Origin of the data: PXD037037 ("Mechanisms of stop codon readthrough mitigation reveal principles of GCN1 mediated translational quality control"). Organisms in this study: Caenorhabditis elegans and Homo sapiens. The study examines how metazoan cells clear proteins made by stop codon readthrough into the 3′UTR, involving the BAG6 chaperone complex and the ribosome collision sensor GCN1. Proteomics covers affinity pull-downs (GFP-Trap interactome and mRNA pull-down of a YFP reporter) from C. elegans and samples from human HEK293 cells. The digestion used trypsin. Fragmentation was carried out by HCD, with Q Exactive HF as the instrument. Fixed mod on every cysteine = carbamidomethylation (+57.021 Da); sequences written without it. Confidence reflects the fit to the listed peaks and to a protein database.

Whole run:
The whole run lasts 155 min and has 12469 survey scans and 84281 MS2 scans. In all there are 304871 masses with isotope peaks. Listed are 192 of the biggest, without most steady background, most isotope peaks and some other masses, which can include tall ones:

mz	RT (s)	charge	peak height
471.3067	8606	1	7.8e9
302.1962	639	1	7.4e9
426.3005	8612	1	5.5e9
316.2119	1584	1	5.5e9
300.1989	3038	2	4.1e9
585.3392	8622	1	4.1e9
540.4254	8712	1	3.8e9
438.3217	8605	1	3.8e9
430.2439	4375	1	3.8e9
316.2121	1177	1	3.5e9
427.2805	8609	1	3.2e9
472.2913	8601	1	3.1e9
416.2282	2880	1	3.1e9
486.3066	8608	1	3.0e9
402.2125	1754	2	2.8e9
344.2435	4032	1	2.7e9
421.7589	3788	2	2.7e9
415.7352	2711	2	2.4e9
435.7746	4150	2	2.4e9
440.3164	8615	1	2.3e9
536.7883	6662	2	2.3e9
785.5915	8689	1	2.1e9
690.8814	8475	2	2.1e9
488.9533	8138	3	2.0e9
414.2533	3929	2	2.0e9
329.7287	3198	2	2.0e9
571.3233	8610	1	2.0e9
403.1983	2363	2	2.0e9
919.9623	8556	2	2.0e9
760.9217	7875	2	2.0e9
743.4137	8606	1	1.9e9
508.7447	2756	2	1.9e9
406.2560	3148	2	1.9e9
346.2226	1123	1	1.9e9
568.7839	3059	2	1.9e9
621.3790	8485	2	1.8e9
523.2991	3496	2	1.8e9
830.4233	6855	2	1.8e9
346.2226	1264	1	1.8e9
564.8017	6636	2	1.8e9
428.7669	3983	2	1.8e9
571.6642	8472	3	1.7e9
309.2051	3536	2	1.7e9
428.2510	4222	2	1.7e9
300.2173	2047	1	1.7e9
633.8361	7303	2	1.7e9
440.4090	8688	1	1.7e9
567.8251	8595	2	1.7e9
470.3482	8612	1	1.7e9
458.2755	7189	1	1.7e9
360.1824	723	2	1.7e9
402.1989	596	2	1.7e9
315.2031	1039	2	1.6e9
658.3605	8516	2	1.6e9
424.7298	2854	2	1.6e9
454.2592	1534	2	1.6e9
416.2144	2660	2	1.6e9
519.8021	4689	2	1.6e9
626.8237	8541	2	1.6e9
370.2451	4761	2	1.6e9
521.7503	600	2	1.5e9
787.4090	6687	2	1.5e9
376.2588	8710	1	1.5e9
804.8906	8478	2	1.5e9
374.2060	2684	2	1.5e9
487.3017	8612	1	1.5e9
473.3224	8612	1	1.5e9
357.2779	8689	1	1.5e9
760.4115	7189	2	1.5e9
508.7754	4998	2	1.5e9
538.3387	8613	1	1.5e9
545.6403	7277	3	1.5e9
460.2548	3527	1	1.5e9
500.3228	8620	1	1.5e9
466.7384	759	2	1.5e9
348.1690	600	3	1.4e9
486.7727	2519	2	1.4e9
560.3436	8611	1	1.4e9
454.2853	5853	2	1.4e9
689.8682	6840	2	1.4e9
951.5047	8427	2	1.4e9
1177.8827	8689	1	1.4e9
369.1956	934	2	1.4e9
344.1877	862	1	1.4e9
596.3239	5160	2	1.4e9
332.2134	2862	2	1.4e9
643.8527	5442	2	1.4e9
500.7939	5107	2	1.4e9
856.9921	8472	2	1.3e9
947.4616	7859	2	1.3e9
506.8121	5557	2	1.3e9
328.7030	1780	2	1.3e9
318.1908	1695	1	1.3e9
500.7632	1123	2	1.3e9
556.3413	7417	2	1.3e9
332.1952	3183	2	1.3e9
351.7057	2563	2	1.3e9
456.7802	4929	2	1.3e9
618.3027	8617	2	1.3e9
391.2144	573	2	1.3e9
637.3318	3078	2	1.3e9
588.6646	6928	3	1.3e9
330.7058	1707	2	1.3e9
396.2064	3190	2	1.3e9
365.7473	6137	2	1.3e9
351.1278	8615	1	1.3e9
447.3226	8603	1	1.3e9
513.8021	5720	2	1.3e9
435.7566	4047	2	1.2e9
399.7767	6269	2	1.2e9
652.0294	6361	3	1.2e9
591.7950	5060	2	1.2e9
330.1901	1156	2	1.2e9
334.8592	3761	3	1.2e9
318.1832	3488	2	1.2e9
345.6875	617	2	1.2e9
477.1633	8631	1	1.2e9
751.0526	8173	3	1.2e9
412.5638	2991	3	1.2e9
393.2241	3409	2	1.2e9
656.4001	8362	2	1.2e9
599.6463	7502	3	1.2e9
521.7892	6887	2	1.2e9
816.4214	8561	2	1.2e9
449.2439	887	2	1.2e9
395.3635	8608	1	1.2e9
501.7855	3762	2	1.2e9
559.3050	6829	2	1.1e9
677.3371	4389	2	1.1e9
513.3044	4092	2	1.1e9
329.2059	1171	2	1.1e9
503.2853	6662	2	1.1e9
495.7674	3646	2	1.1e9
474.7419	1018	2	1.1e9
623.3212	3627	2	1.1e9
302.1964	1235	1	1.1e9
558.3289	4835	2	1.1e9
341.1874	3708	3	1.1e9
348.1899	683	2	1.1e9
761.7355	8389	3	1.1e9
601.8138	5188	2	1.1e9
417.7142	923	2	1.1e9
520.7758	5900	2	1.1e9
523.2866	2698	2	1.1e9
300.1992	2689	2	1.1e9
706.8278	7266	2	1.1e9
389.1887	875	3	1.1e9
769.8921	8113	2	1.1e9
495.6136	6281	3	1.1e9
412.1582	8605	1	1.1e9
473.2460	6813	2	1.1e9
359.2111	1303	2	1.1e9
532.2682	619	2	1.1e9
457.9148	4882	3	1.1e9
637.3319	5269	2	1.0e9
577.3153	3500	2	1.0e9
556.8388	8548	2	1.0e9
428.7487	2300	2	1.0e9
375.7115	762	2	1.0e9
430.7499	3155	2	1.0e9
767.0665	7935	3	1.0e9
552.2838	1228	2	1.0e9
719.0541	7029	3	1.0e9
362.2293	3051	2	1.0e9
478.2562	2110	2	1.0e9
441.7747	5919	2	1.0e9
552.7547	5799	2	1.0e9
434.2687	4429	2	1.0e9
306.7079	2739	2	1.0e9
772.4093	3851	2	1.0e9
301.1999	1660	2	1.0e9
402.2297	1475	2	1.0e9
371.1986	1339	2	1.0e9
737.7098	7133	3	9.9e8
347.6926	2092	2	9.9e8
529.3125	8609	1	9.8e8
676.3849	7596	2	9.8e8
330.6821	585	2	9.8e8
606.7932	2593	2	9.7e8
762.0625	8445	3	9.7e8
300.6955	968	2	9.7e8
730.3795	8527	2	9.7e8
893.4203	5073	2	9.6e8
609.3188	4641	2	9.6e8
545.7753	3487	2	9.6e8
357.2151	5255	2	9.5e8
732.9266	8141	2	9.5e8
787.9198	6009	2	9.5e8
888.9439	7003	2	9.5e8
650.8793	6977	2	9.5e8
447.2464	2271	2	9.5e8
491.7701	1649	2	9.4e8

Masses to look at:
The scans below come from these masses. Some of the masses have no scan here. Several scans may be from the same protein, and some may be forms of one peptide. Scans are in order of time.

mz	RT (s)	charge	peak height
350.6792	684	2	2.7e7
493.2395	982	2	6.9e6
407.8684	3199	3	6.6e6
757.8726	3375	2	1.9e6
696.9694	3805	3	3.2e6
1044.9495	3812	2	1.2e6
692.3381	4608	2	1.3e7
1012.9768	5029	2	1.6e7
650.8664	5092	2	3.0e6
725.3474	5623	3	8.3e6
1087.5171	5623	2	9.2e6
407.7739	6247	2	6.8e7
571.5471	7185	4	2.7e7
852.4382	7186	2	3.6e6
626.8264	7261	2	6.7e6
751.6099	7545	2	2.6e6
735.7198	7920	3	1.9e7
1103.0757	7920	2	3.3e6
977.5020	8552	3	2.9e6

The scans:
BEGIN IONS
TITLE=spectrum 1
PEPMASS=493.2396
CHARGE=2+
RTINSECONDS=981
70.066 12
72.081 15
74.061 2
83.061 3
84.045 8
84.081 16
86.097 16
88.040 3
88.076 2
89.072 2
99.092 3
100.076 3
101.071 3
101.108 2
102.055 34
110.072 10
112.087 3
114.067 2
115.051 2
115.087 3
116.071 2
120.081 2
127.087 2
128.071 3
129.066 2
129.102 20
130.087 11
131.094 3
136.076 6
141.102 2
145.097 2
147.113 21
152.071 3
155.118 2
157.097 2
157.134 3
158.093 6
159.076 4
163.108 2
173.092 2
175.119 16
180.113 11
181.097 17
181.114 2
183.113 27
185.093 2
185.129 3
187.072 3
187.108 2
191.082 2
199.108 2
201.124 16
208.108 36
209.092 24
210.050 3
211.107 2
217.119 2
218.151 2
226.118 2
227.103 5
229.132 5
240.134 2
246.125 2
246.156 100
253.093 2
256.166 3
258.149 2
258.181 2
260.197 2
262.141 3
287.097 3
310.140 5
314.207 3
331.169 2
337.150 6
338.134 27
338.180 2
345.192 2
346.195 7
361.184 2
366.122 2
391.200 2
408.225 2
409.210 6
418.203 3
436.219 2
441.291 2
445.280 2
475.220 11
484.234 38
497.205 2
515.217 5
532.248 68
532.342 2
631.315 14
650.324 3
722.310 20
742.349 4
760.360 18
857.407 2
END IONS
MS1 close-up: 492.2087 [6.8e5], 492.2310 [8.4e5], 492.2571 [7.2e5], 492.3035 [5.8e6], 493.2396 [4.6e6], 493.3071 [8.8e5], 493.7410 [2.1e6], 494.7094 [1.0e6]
Sequences that fit:
* QPEVGGGDAR, probability 0.99
Peaks accounted for: 70.066: Imm-P | 72.081: Imm-V | 84.045: Imm-E-H2O | 88.040: Imm-D | 101.071: a1 | 102.055: Imm-E | 112.087: Imm-R-NH3 | 115.051: GG internal | 129.102: VG-CO internal | 157.097: VG internal | 158.093: y1-NH3 | 159.076: DA-CO internal | 175.119: y1 | 187.072: DA internal | 199.108: PE-CO internal | 208.108: b2-H2O | 209.092: b2-NH3 | 226.118: b2 | 227.103: PE internal | 229.132: y2-NH3 | 246.156: y2 | 287.097: GGGD internal | 337.150: b3-H2O | 338.134: b3-NH3 | 361.184: y3 | 418.203: y4 | 436.219: b4-H2O | 475.220: y5 | 484.234: precursor-H2O++ | 515.217: y6-NH3 | 532.248: y6 | 631.315: y7 | 722.310: b8-H2O | 742.349: y8-H2O | 760.360: y8 | 857.407: y9

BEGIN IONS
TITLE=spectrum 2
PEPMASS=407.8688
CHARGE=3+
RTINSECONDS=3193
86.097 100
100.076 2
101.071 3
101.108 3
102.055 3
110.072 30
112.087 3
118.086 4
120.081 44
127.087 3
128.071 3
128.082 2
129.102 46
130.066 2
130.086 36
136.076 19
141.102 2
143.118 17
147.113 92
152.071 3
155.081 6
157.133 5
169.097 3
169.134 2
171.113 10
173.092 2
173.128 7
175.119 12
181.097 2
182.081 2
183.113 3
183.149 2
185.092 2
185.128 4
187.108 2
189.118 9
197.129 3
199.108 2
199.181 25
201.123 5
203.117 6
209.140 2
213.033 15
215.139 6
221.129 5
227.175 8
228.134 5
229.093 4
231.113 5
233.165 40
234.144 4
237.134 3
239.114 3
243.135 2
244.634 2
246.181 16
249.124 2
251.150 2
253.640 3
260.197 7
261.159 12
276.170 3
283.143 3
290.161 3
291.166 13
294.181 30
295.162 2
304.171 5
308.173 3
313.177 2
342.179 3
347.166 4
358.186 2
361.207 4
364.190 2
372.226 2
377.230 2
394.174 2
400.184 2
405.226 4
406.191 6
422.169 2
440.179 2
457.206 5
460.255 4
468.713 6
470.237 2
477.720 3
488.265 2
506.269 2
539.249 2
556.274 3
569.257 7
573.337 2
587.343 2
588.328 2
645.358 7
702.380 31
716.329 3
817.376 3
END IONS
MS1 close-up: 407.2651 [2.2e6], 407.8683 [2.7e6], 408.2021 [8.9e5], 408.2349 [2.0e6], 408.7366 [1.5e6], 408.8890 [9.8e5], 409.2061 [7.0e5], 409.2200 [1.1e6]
Sequences that fit:
* PGIHTFYDGSK, probability 0.99
Peaks accounted for: 86.097: Imm-L/I | 101.108: Imm-K | 110.072: Imm-H | 120.081: Imm-F | 127.087: a2 | 129.102: y1-H2O | 130.086: y1-NH3 | 136.076: Imm-Y | 143.118: GI-CO internal | 147.113: y1 | 155.081: b2 | 171.113: GI internal | 203.117: b4++ | 221.129: TF-CO internal | 231.113: TF-H2O internal | 234.144: y2 | 239.114: HT internal | 244.634: b5-H2O++ | 249.124: TF internal | 251.150: IH internal | 253.640: b5++ | 291.166: y3 | 308.173: GIH internal | 377.230: a4 | 400.184: y7-H2O++ | 405.226: b4 | 406.191: y4 | 457.206: b8-H2O++ | 468.713: y8-H2O++ | 477.720: y8++ | 488.265: b5-H2O | 506.269: b5 | 569.257: y5 | 716.329: y6 | 817.376: y7

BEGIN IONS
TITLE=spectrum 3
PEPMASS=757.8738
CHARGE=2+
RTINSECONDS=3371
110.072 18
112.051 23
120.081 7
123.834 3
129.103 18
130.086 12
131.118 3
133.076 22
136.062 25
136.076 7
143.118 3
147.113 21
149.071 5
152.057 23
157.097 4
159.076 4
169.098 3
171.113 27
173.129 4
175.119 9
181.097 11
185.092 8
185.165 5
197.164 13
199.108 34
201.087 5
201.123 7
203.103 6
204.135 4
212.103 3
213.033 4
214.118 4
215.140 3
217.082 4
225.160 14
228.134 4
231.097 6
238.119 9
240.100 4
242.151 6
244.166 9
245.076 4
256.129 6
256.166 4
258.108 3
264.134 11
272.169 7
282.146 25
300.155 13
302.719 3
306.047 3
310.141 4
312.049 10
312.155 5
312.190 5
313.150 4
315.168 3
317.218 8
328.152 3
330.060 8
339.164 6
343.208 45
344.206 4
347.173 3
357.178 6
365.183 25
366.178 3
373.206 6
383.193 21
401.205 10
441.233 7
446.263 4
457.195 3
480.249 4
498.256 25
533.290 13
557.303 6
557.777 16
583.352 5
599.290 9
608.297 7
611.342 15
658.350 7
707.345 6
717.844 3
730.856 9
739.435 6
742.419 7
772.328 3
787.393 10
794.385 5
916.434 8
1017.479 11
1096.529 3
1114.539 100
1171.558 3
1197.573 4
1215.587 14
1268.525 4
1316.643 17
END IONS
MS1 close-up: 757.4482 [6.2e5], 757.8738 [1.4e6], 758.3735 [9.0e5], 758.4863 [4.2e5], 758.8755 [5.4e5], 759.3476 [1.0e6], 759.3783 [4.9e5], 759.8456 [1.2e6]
Sequences that fit:
* TPTTPTEETVDAPR, probability 0.99
Peaks accounted for: 169.098: AP internal | 171.113: a2 | 173.129: TV-CO internal | 175.119: y1 | 181.097: b2-H2O | 185.092: TT-H2O internal | 199.108: b2 | 201.123: TV internal | 203.103: TT internal | 231.097: TE internal | 272.169: y2 | 282.146: b3-H2O | 300.155: b3 | 310.141: PTE-H2O internal | 328.152: PTE internal | 343.208: y3 | 373.206: a4 | 383.193: b4-H2O | 401.205: b4 | 457.195: PTEE internal | 480.249: b5-H2O | 498.256: b5 | 557.303: y5 | 557.777: y10++ | 599.290: y11-H2O++ | 608.297: y11++ | 658.350: y6 | 707.345: y13++ | 787.393: y7 | 916.434: y8 | 1017.479: y9 | 1096.529: y10-H2O | 1114.539: y10 | 1197.573: y11-H2O | 1215.587: y11 | 1316.643: y12

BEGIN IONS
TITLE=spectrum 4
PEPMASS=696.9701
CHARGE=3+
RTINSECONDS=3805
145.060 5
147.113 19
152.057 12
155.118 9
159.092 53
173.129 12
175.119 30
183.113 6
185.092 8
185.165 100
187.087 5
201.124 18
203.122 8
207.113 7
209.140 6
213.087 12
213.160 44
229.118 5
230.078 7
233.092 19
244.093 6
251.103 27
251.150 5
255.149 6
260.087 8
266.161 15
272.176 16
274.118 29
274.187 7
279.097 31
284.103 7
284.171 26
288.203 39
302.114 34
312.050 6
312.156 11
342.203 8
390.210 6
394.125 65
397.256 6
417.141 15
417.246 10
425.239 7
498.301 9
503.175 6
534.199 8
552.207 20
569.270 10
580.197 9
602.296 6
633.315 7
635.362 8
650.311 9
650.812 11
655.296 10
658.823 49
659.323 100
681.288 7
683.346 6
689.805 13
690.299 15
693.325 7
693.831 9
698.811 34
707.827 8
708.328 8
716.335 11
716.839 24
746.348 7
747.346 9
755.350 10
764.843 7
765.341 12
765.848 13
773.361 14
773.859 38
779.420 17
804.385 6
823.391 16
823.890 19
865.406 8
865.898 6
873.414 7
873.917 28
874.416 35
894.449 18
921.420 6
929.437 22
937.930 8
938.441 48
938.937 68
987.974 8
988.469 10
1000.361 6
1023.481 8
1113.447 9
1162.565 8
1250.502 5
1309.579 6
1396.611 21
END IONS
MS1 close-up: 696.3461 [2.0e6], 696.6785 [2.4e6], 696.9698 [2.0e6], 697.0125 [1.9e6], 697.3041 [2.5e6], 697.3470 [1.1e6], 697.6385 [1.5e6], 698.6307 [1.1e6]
Sequences that fit:
* YDDWISGDNEDGSHTIHK, probability 0.99
Peaks accounted for: 147.113: y1 | 159.092: Imm-W | 251.103: a2 | 260.087: SGD internal | 266.161: y2-H2O | 279.097: b2 | 284.171: y2 | 390.210: y7++ | 394.125: b3 | 397.256: y3 | 417.141: DDW internal | 498.301: y4 | 552.207: a4 | 569.270: y10++ | 580.197: b4 | 635.362: y5 | 655.296: y12++ | 689.805: y13-H2O++ | 690.299: y13-NH3++ | 698.811: y13++ | 746.348: y14-H2O++ | 755.350: y14++ | 779.420: y7 | 894.449: y8 | 1023.481: y9 | 1309.579: y12 | 1396.611: y13

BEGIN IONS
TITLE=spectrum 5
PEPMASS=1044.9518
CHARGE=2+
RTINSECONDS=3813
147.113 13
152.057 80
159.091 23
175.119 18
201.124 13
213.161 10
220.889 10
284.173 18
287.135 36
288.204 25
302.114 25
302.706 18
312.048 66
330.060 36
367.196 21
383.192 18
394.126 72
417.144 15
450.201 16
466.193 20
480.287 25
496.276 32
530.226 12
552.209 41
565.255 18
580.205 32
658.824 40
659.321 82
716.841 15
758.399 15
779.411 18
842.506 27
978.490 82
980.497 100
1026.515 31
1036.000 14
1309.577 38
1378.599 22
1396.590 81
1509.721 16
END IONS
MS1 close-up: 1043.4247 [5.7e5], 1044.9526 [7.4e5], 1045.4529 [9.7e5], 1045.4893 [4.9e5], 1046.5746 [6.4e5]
Same neutral mass as scan 4, at another charge and at about the same time. The peaks in common include that scan's b3, b4, y1, y2, y7 and y12.
Sequences that fit:
* YDDWISGDNEDGSHTIHK, probability 0.90
Peaks accounted for: 147.113: y1 | 159.091: Imm-W | 284.173: y2 | 394.126: b3 | 417.144: DDW internal | 530.226: DDWI internal | 552.209: a4 | 580.205: b4 | 779.411: y7 | 1309.577: y12 | 1378.599: y13-H2O

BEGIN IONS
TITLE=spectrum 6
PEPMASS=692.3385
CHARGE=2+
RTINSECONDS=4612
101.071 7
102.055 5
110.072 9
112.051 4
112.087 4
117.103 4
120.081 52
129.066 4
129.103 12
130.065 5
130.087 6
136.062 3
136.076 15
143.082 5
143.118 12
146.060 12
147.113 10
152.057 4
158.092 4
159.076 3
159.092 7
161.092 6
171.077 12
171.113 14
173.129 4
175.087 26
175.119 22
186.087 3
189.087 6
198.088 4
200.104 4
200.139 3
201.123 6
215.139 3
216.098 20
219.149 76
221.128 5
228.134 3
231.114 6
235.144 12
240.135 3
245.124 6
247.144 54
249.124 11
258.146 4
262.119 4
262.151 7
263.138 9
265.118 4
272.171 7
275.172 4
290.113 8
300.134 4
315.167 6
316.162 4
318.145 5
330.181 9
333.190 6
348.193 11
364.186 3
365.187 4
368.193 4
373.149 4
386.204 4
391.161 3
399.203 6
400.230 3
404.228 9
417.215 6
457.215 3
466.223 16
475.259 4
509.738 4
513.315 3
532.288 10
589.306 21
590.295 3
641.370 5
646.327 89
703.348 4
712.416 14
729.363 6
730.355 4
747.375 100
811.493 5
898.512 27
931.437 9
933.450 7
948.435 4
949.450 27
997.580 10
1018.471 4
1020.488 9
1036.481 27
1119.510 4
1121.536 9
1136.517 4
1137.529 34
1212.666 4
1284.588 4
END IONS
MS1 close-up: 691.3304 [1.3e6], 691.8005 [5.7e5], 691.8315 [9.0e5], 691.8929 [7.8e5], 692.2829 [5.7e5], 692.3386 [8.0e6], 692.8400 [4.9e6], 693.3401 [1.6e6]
Sequences that fit: no peptide assigned
Part of the spectrum fits: AVSQVSVAQIQPR, charge 2, m/z 691.89; its peaks: 171.113: b2 | 175.119: y1 | 258.146: b3 | 272.171: y2 | 386.204: b4 | 400.230: y3 | 513.315: y4 | 641.370: y5 | 898.512: y8 | 997.580: y9 | 1212.666: y11

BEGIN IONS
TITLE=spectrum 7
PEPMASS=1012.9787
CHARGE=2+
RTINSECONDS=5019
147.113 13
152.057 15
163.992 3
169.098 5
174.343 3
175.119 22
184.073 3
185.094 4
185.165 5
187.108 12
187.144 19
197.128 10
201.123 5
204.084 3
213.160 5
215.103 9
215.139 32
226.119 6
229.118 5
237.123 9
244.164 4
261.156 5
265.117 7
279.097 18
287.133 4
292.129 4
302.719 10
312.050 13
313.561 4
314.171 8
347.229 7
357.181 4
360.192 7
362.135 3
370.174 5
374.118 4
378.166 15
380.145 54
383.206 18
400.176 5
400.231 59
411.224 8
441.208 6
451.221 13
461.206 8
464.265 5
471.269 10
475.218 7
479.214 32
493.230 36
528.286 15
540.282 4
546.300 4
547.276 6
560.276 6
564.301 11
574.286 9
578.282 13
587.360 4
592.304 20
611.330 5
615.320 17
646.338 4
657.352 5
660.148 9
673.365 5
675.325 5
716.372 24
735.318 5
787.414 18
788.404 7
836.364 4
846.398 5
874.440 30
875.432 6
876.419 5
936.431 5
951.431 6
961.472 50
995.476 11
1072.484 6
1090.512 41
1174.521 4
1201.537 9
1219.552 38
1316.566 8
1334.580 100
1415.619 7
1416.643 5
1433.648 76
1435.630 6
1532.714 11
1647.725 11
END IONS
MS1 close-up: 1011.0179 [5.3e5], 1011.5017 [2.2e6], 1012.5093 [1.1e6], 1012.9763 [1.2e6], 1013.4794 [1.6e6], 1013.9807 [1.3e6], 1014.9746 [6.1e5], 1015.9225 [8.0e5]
Sequences that fit:
* ITYDVVDEESSATSGAPQR, probability 0.99
Peaks accounted for: 169.098: AP internal | 175.119: y1 | 187.108: DV-CO internal | 187.144: a2 | 197.128: b2-H2O | 215.103: DV internal | 215.139: b2 | 226.119: PQ internal | 237.123: TY-CO internal | 265.117: TY internal | 279.097: YD internal | 314.171: DVV internal | 360.192: b3-H2O | 362.135: TYD-H2O internal | 374.118: DEE internal | 378.166: YDV internal | 380.145: TYD internal | 383.206: y3-NH3 | 400.231: y3 | 471.269: y4 | 475.218: b4-H2O | 479.214: TYDV internal | 493.230: b4 | 528.286: y5 | 564.301: a5 | 574.286: b5-H2O | 592.304: b5 | 615.320: y6 | 673.365: b6-H2O | 716.372: y7 | 787.414: y8 | 874.440: y9 | 961.472: y10 | 1090.512: y11 | 1201.537: y12-H2O | 1219.552: y12 | 1316.566: y13-H2O | 1334.580: y13 | 1415.619: y14-H2O | 1416.643: y14-NH3 | 1433.648: y14 | 1532.714: y15 | 1647.725: y16

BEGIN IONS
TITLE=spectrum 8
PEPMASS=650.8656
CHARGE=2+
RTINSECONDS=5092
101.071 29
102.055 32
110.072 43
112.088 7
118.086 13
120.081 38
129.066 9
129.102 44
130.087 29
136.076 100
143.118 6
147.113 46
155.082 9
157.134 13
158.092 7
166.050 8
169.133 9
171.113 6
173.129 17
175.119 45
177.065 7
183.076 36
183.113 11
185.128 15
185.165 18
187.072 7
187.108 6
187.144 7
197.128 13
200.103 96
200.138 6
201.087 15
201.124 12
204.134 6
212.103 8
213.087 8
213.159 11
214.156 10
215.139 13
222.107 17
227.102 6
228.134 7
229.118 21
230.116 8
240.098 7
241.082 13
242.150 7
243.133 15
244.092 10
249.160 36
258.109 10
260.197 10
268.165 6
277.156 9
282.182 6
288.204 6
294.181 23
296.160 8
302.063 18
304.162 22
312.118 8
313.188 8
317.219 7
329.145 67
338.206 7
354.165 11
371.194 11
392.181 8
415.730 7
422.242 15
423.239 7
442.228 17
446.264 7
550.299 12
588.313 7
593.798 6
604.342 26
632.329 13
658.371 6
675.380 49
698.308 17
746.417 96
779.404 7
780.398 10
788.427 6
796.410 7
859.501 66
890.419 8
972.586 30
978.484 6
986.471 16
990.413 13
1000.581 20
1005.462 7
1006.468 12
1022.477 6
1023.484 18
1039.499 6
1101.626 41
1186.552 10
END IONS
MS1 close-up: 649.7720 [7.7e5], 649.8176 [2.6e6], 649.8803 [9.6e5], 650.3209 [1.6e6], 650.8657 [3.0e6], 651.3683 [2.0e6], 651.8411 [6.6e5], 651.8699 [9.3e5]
Sequences that fit:
* AQELLAASTQIR, probability 0.99
Peaks accounted for: 101.071: Imm-Q | 102.055: Imm-E | 112.088: Imm-R-NH3 | 158.092: y1-NH3 | 175.119: y1 | 183.076: b2-NH3 | 200.103: b2 | 212.103: AAS-H2O internal | 230.116: AAS internal | 288.204: y2 | 312.118: b3-NH3 | 329.145: b3 | 371.194: QEL internal | 442.228: b4 | 604.342: y5 | 675.380: y6 | 746.417: y7 | 859.501: y8 | 972.586: y9 | 1101.626: y10
Probably mixed in: IYDQFGEEGLK, charge 2, m/z 649.82; its peaks: 147.113: y1 | 260.197: y2 | 277.156: b2 | 317.219: y3 | 392.181: b3 | 446.264: y4 | 632.329: y6 | 1022.477: y9

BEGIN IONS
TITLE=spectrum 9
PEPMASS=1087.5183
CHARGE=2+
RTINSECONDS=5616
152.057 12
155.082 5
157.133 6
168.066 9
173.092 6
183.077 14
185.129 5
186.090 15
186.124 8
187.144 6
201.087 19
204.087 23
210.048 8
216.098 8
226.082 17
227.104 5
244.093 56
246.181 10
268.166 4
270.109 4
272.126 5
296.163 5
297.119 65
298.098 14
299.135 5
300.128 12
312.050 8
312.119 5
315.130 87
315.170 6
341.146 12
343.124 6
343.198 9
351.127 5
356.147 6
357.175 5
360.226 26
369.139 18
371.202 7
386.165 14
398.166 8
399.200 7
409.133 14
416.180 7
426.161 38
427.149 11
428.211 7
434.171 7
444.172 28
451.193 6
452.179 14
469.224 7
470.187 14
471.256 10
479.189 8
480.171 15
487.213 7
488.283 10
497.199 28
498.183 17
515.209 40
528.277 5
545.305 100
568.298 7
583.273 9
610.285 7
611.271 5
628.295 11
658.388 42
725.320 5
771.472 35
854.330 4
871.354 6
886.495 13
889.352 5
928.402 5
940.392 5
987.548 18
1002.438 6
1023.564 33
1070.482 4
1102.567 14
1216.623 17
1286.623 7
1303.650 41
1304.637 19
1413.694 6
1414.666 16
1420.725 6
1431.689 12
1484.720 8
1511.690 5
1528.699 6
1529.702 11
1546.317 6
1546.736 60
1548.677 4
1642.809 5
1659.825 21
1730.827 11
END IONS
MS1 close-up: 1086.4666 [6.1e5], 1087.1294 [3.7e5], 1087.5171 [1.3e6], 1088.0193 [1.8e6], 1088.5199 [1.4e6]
Sequences that fit:
* EANEAIDQSNDTDLLGQNVK, probability 0.99
Peaks accounted for: 157.133: AI-CO internal | 173.092: a2 | 183.077: b2-H2O | 185.129: AI internal | 201.087: b2 | 216.098: QS internal | 226.082: NE-H2O internal | 244.093: NE internal | 246.181: y2 | 297.119: b3-H2O | 300.128: GQN internal | 315.130: b3 | 343.198: y3-NH3 | 357.175: IDQ internal | 360.226: y3 | 386.165: ANEA internal | 399.200: GQNV internal | 416.180: a4 | 426.161: b4-H2O | 427.149: b4-NH3 | 428.211: NEAI internal | 444.172: b4 | 471.256: y4-NH3 | 487.213: a5 | 488.283: y4 | 497.199: b5-H2O | 498.183: b5-NH3 | 515.209: b5 | 528.277: y5-NH3 | 545.305: y5 | 610.285: b6-H2O | 611.271: b6-NH3 | 628.295: b6 | 658.388: y6 | 771.472: y7 | 886.495: y8 | 940.392: b9-H2O | 987.548: y9 | 1102.567: y10 | 1216.623: y11 | 1286.623: y12-NH3 | 1303.650: y12 | 1413.694: y13-H2O | 1529.702: y14-NH3 | 1546.736: y14 | 1659.825: y15

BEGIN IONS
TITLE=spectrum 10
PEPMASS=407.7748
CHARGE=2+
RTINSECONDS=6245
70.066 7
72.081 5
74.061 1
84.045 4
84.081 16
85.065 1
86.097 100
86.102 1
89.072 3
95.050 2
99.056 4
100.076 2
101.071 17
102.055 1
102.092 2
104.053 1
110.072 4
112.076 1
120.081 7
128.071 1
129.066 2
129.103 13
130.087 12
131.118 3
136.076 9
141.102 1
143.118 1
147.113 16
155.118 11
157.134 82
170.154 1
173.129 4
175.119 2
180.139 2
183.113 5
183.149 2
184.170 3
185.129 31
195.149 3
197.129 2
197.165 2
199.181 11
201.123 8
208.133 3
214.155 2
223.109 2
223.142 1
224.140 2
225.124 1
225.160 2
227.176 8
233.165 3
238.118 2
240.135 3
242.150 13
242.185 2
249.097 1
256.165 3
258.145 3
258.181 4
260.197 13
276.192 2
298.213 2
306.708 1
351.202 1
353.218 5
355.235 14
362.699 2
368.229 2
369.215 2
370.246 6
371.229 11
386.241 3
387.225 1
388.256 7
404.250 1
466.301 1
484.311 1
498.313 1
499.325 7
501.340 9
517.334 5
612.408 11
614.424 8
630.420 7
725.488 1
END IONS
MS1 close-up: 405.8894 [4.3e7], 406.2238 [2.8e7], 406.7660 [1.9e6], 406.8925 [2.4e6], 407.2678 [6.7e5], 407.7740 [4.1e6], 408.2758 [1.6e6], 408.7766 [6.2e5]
Sequences that fit:
* LALEKLK, probability 0.30
Peaks accounted for: 84.045: Imm-E-H2O | 84.081: Imm-K-NH3 | 86.097: Imm-L/I | 102.055: Imm-E | 129.103: y1-H2O | 130.087: y1-NH3 | 147.113: y1 | 157.134: a2 | 185.129: b2 | 240.135: EK-H2O internal | 242.185: y2-H2O | 258.145: EK internal | 260.197: y2 | 298.213: b3 | 306.708: y5-H2O++ | 353.218: LEK-H2O internal | 371.229: LEK internal | 484.311: LEKL internal | 499.325: y4-H2O | 517.334: y4 | 612.408: y5-H2O | 630.420: y5

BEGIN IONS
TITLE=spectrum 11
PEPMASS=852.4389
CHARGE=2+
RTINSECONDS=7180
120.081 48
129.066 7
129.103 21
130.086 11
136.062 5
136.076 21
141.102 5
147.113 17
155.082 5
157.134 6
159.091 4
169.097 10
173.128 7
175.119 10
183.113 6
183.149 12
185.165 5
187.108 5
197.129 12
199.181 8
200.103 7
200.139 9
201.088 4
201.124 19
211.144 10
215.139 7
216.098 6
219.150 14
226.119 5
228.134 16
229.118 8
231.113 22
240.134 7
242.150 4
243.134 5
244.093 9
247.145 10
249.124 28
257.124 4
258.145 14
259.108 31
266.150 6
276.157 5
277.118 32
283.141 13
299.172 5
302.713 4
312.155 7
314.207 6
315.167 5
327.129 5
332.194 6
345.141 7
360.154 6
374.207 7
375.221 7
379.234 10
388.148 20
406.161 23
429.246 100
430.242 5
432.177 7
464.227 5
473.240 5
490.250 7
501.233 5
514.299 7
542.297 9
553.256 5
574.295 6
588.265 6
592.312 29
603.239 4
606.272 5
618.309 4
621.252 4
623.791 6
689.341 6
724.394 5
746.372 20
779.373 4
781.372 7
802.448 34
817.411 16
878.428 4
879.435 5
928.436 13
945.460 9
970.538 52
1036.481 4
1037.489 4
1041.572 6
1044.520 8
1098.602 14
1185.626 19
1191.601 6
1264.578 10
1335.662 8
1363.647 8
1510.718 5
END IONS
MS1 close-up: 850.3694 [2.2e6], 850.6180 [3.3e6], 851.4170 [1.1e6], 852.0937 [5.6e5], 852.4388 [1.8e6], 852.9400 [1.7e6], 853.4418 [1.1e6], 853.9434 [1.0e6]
Sequences that fit:
* EFEISGAPAPIYPGQK, probability 0.99
Peaks accounted for: 120.081: Imm-F | 129.066: GA internal | 129.103: y1-H2O | 130.086: y1-NH3 | 136.076: Imm-Y | 141.102: AP-CO internal | 147.113: y1 | 155.082: PG internal | 169.097: AP internal | 173.128: IS-CO internal | 183.113: IS-H2O internal | 183.149: PI-CO internal | 201.124: IS internal | 211.144: PI internal | 215.139: EI-CO internal | 216.098: SGA internal | 226.119: GAP internal | 240.134: APA internal | 243.134: EI internal | 249.124: a2 | 258.145: y2-NH3 | 259.108: b2-H2O | 266.150: PAP internal | 277.118: b2 | 283.141: PGQ internal | 315.167: y3-NH3 | 332.194: y3 | 374.207: PIY internal | 379.234: PAPI internal | 388.148: b3-H2O | 406.161: b3 | 429.246: y4 | 501.233: b4-H2O | 542.297: PAPIY internal | 588.265: b5-H2O | 592.312: y5 | 606.272: b5 | 802.448: y7 | 970.538: y9 | 1041.572: y10 | 1098.602: y11 | 1185.626: y12

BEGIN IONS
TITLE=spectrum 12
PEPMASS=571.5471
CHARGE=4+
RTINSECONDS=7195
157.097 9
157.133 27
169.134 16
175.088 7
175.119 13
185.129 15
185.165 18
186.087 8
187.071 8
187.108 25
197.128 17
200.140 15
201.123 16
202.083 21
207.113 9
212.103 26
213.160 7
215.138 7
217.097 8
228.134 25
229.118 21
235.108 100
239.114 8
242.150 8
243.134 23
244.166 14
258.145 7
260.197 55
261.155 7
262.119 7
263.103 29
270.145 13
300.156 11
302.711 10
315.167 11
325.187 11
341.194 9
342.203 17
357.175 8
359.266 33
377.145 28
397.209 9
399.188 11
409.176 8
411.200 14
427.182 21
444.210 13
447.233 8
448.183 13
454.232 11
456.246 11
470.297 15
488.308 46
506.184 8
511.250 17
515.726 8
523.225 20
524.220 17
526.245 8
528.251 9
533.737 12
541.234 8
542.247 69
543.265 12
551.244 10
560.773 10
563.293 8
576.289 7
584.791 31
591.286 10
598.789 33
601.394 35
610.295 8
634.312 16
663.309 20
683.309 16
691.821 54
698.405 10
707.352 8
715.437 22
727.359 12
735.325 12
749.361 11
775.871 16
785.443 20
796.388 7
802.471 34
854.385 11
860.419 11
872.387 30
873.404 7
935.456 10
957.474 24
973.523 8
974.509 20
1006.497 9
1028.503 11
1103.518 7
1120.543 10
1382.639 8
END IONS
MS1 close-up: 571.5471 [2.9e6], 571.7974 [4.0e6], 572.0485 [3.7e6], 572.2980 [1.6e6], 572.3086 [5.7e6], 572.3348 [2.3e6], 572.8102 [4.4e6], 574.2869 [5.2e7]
Sequences that fit: unidentified

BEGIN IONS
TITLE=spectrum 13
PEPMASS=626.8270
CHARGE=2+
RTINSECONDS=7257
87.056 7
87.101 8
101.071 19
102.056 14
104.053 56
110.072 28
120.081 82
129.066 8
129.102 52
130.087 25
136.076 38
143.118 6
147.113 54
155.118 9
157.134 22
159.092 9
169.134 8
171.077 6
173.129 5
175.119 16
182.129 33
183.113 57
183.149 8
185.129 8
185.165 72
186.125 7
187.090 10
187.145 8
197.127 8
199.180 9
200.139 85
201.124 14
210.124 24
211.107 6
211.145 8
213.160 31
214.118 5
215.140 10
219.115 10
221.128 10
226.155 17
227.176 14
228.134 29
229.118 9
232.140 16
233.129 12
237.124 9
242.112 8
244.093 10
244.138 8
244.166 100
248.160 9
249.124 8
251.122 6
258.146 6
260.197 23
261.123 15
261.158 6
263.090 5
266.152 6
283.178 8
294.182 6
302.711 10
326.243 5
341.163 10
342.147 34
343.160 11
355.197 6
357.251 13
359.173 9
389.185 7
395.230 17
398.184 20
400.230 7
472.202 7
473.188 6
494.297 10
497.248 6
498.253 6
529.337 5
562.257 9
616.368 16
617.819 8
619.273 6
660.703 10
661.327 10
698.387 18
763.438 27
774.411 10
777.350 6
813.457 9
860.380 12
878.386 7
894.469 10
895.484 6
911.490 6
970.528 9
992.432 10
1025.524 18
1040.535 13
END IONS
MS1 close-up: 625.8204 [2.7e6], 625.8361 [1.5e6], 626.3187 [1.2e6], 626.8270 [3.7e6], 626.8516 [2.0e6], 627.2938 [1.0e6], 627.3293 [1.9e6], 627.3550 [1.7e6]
Sequences that fit:
* QVMMFSATLPK, probability 0.99
Peaks accounted for: 101.071: a1 | 104.053: Imm-M | 120.081: Imm-F | 129.102: y1-H2O | 130.087: y1-NH3 | 147.113: y1 | 183.149: LP-CO internal | 187.145: TL-CO internal | 197.127: TL-H2O internal | 200.139: a2 | 210.124: b2-H2O | 211.107: b2-NH3 | 211.145: LP internal | 215.140: TL internal | 226.155: y2-H2O | 228.134: b2 | 244.166: y2 | 263.090: MM internal | 341.163: b3-H2O | 342.147: b3-NH3 | 357.251: y3 | 359.173: b3 | 472.202: b4-H2O | 473.188: b4-NH3 | 529.337: y5 | 616.368: y6 | 617.819: precursor-H2O++ | 619.273: b5-H2O | 763.438: y7 | 777.350: b7-H2O | 878.386: b8-H2O | 894.469: y8 | 1025.524: y9

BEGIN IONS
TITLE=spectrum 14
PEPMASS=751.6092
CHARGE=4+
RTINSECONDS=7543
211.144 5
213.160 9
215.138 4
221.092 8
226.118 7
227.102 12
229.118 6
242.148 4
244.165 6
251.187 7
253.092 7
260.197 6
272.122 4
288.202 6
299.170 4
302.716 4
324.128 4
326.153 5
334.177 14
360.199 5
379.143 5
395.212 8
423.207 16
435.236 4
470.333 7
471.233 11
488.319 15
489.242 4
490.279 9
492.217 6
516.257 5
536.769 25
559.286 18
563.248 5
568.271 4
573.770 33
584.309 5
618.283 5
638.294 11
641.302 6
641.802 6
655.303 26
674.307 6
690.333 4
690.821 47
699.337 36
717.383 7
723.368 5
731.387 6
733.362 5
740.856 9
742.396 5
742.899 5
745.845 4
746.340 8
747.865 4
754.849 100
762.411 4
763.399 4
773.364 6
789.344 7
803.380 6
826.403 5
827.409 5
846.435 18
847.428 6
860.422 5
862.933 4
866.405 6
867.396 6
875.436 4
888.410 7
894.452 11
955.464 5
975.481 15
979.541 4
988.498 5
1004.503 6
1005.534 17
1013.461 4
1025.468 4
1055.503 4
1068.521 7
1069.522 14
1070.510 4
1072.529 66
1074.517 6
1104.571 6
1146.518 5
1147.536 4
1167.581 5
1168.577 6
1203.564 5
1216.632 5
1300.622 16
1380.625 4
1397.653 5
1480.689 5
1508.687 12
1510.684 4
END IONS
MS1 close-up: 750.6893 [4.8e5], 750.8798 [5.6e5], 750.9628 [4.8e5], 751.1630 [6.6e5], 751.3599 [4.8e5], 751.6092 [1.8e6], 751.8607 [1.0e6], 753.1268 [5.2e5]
Sequences that fit:
* RAQDLFYHDYAQPPPMPEENDSLIR at M+1, probability 0.99
Peaks accounted for: 226.118: QP internal | 227.102: PE internal | 229.118: DL internal | 253.092: HD internal | 288.202: y2 | 326.153: PPM internal | 423.207: PPPM internal | 471.233: b4 | 488.319: y4 | 516.257: b8++ | 536.769: y9++ | 568.271: b14+++ | 573.770: b9++ | 584.309: b5 | 641.802: y11-H2O++ | 655.303: b10++ | 690.333: y12-H2O++ | 690.821: b11++ | 699.337: y12++ | 717.383: y6 | 731.387: b6 | 745.845: b12-H2O++ | 746.340: b12-NH3++ | 747.865: y13++ | 754.849: b12++ | 803.380: b13++ | 846.435: y7 | 847.428: y15++ | 894.452: b7 | 975.481: y8 | 1055.503: y9-NH3 | 1072.529: y9 | 1146.518: b9 | 1203.564: y10 | 1300.622: y11 | 1380.625: b11 | 1397.653: y12 | 1480.689: a12 | 1508.687: b12

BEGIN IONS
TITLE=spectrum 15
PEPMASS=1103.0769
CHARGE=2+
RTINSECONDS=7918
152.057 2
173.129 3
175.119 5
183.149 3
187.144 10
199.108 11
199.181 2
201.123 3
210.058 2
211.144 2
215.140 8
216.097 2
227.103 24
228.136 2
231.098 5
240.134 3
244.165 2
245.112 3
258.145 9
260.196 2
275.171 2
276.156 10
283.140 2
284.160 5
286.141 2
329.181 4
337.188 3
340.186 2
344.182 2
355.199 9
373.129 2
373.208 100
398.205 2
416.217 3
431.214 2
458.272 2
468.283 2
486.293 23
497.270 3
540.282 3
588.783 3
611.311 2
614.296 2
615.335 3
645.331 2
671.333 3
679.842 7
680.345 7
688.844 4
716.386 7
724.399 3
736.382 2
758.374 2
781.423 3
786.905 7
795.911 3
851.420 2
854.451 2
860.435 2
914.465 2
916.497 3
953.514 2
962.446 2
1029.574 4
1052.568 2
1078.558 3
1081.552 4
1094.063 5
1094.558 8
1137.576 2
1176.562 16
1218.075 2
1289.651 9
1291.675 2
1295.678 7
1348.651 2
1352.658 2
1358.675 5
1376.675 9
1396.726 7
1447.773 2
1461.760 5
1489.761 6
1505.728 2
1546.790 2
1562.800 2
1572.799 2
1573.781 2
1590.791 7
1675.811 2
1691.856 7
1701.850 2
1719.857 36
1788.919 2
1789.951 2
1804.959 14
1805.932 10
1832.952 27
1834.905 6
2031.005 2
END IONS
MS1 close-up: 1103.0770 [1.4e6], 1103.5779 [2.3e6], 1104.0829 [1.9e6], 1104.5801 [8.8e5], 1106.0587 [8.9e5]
Sequences that fit:
* TLNSVQDRFDISITELPEK, probability 0.99
Peaks accounted for: 173.129: IS-CO internal | 183.149: LP-CO internal | 187.144: a2 | 199.108: PE-CO internal | 201.123: IS internal | 211.144: LP internal | 215.140: b2 | 227.103: PE internal | 228.136: LN internal | 231.098: TE internal | 258.145: y2-H2O | 276.156: y2 | 329.181: b3 | 340.186: ELP internal | 344.182: ITE internal | 355.199: y3-H2O | 373.208: y3 | 398.205: b4-H2O | 416.217: b4 | 431.214: SITE internal | 468.283: y4-H2O | 486.293: y4 | 497.270: b5-H2O | 588.783: b10++ | 615.335: y5 | 645.331: b11++ | 679.842: b12-H2O++ | 680.345: b12-H2O++ 13C | 688.844: b12++ | 716.386: y6 | 724.399: y12++ | 736.382: b13-H2O++ | 758.374: b7 | 786.905: b14-H2O++ | 795.911: b14++ | 851.420: b15-H2O++ | 860.435: b15++ | 914.465: b8 | 916.497: y8 | 1029.574: y9 | 1052.568: y18++ | 1094.063: precursor-H2O++ | 1094.558: precursor-NH3++ | 1176.562: b10 | 1289.651: b11 | 1291.675: y11 | 1358.675: b12-H2O | 1376.675: b12 | 1447.773: y12 | 1489.761: b13 | 1562.800: y13 | 1572.799: b14-H2O | 1573.781: b14-NH3 | 1590.791: b14 | 1691.856: a15 | 1701.850: b15-H2O | 1719.857: b15 | 1789.951: y15 | 1832.952: b16

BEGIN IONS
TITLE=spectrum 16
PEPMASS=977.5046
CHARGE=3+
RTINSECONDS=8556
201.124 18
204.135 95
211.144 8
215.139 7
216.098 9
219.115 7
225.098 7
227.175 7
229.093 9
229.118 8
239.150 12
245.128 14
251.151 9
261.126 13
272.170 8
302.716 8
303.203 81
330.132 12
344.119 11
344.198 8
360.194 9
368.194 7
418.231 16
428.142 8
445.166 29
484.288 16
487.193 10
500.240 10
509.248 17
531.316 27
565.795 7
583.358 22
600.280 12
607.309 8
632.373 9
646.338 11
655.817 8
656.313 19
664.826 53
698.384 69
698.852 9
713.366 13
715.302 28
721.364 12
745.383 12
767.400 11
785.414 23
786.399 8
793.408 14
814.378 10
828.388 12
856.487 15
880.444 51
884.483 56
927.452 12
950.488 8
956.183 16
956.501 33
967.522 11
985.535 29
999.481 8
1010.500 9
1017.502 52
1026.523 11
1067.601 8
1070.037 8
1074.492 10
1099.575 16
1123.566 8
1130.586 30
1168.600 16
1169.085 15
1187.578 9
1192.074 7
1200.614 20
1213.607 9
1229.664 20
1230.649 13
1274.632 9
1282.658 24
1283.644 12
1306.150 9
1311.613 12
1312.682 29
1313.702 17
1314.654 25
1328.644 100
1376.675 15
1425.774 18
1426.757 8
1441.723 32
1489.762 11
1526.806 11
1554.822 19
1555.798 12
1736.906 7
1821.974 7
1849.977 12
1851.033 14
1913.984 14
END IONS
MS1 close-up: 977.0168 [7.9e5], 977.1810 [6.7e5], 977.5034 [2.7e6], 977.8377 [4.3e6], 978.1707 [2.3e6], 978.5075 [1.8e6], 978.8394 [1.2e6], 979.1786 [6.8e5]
Sequences that fit:
* VREVVDSVTNNDIIM(ox)VLHSFDLDVGK, probability 0.99
Peaks accounted for: 201.124: VT internal | 204.135: y2 | 216.098: TN internal | 225.098: HS internal | 227.175: II internal | 229.093: NN internal | 229.118: EV internal | 239.150: b2-NH3 | 251.151: LH internal | 261.126: IM(ox) internal | 303.203: y3 | 344.119: NND internal | 360.194: IM(ox)V internal | 368.194: b3-NH3 | 418.231: y4 | 445.166: TNND internal | 484.288: b4 | 487.193: HSFD internal | 500.240: y9-H2O++ | 509.248: y9++ | 531.316: y5 | 565.795: y10++ | 583.358: b5 | 607.309: b11++ | 646.338: y6 | 655.817: b12-H2O++ | 656.313: b12-NH3++ | 664.826: b12++ | 698.384: b6 | 721.364: b13++ | 745.383: y13++ | 767.400: b7-H2O | 785.414: b7 | 793.408: y7 | 856.487: a8 | 880.444: y8 | 884.483: b8 | 967.522: b9-H2O | 985.535: b9 | 999.481: y9-H2O | 1017.502: y9 | 1099.575: b10 | 1130.586: y10 | 1192.074: b21-NH3++ | 1200.614: b21++ | 1213.607: b11 | 1229.664: y11 | 1306.150: b23-NH3++ | 1311.613: b12-NH3 | 1312.682: y12-CH4SO | 1314.654: b23++ | 1328.644: b12 | 1376.675: y12 | 1425.774: y13-CH4SO | 1441.723: b13 | 1489.762: y13 | 1554.822: b14 | 1913.984: b17

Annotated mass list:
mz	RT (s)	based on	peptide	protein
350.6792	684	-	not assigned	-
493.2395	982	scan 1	QPEVGGGDAR	hel-1
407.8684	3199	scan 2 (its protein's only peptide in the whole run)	PGIHTFYDGSK	mboa-3 (rests on one peptide)
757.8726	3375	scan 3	TPTTPTEETVDAPR	F15G9.1
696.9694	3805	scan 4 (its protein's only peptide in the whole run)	YDDWISGDNEDGSHTIHK	Cleft lip and palate transmembrane protein 1 homolog (Q22003) (rests on one peptide)
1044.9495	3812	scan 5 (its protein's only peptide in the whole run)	YDDWISGDNEDGSHTIHK	Cleft lip and palate transmembrane protein 1 homolog (Q22003) (rests on one peptide)
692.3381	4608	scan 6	not assigned	-
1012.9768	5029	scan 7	ITYDVVDEESSATSGAPQR	rnp-4
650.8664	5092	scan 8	AQELLAASTQIR	F15G9.1
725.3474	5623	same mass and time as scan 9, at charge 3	EANEAIDQSNDTDLLGQNVK	rnp-4
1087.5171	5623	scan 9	EANEAIDQSNDTDLLGQNVK	rnp-4
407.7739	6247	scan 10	LALEKLK (only a guess)	-
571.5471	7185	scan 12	not assigned	-
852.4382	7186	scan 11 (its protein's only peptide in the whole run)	EFEISGAPAPIYPGQK	ANK_REP_REGION domain-containing protein (Q22974) (rests on one peptide)
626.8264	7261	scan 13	QVMMFSATLPK	hel-1
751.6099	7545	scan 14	RAQDLFYHDYAQPPPMPEENDSLIR at M+1	plrg-1
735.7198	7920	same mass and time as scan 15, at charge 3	TLNSVQDRFDISITELPEK	hel-1
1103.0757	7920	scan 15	TLNSVQDRFDISITELPEK	hel-1
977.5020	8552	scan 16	VREVVDSVTNNDIIM(ox)VLHSFDLDVGK	CUE domain-containing protein (Q9N4I3)

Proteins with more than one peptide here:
- Scans 1, 13 and 15: 3 peptides of Spliceosome RNA helicase DDX39B homolog (hel-1, Q18212). These scans cover residues 20-29, 219-229 and 395-413 of its 425 residues.
- Scans 3 and 8: 2 peptides of Uncharacterized protein F15G9.1 (F15G9.1, Q10033). These scans cover residues 97-110 and 158-169 of its 279 residues.
- Scans 7 and 9: 2 peptides of RNA-binding protein rnp-4 (rnp-4, Q21832). These scans cover residues 32-50 and 108-127 of its 142 residues.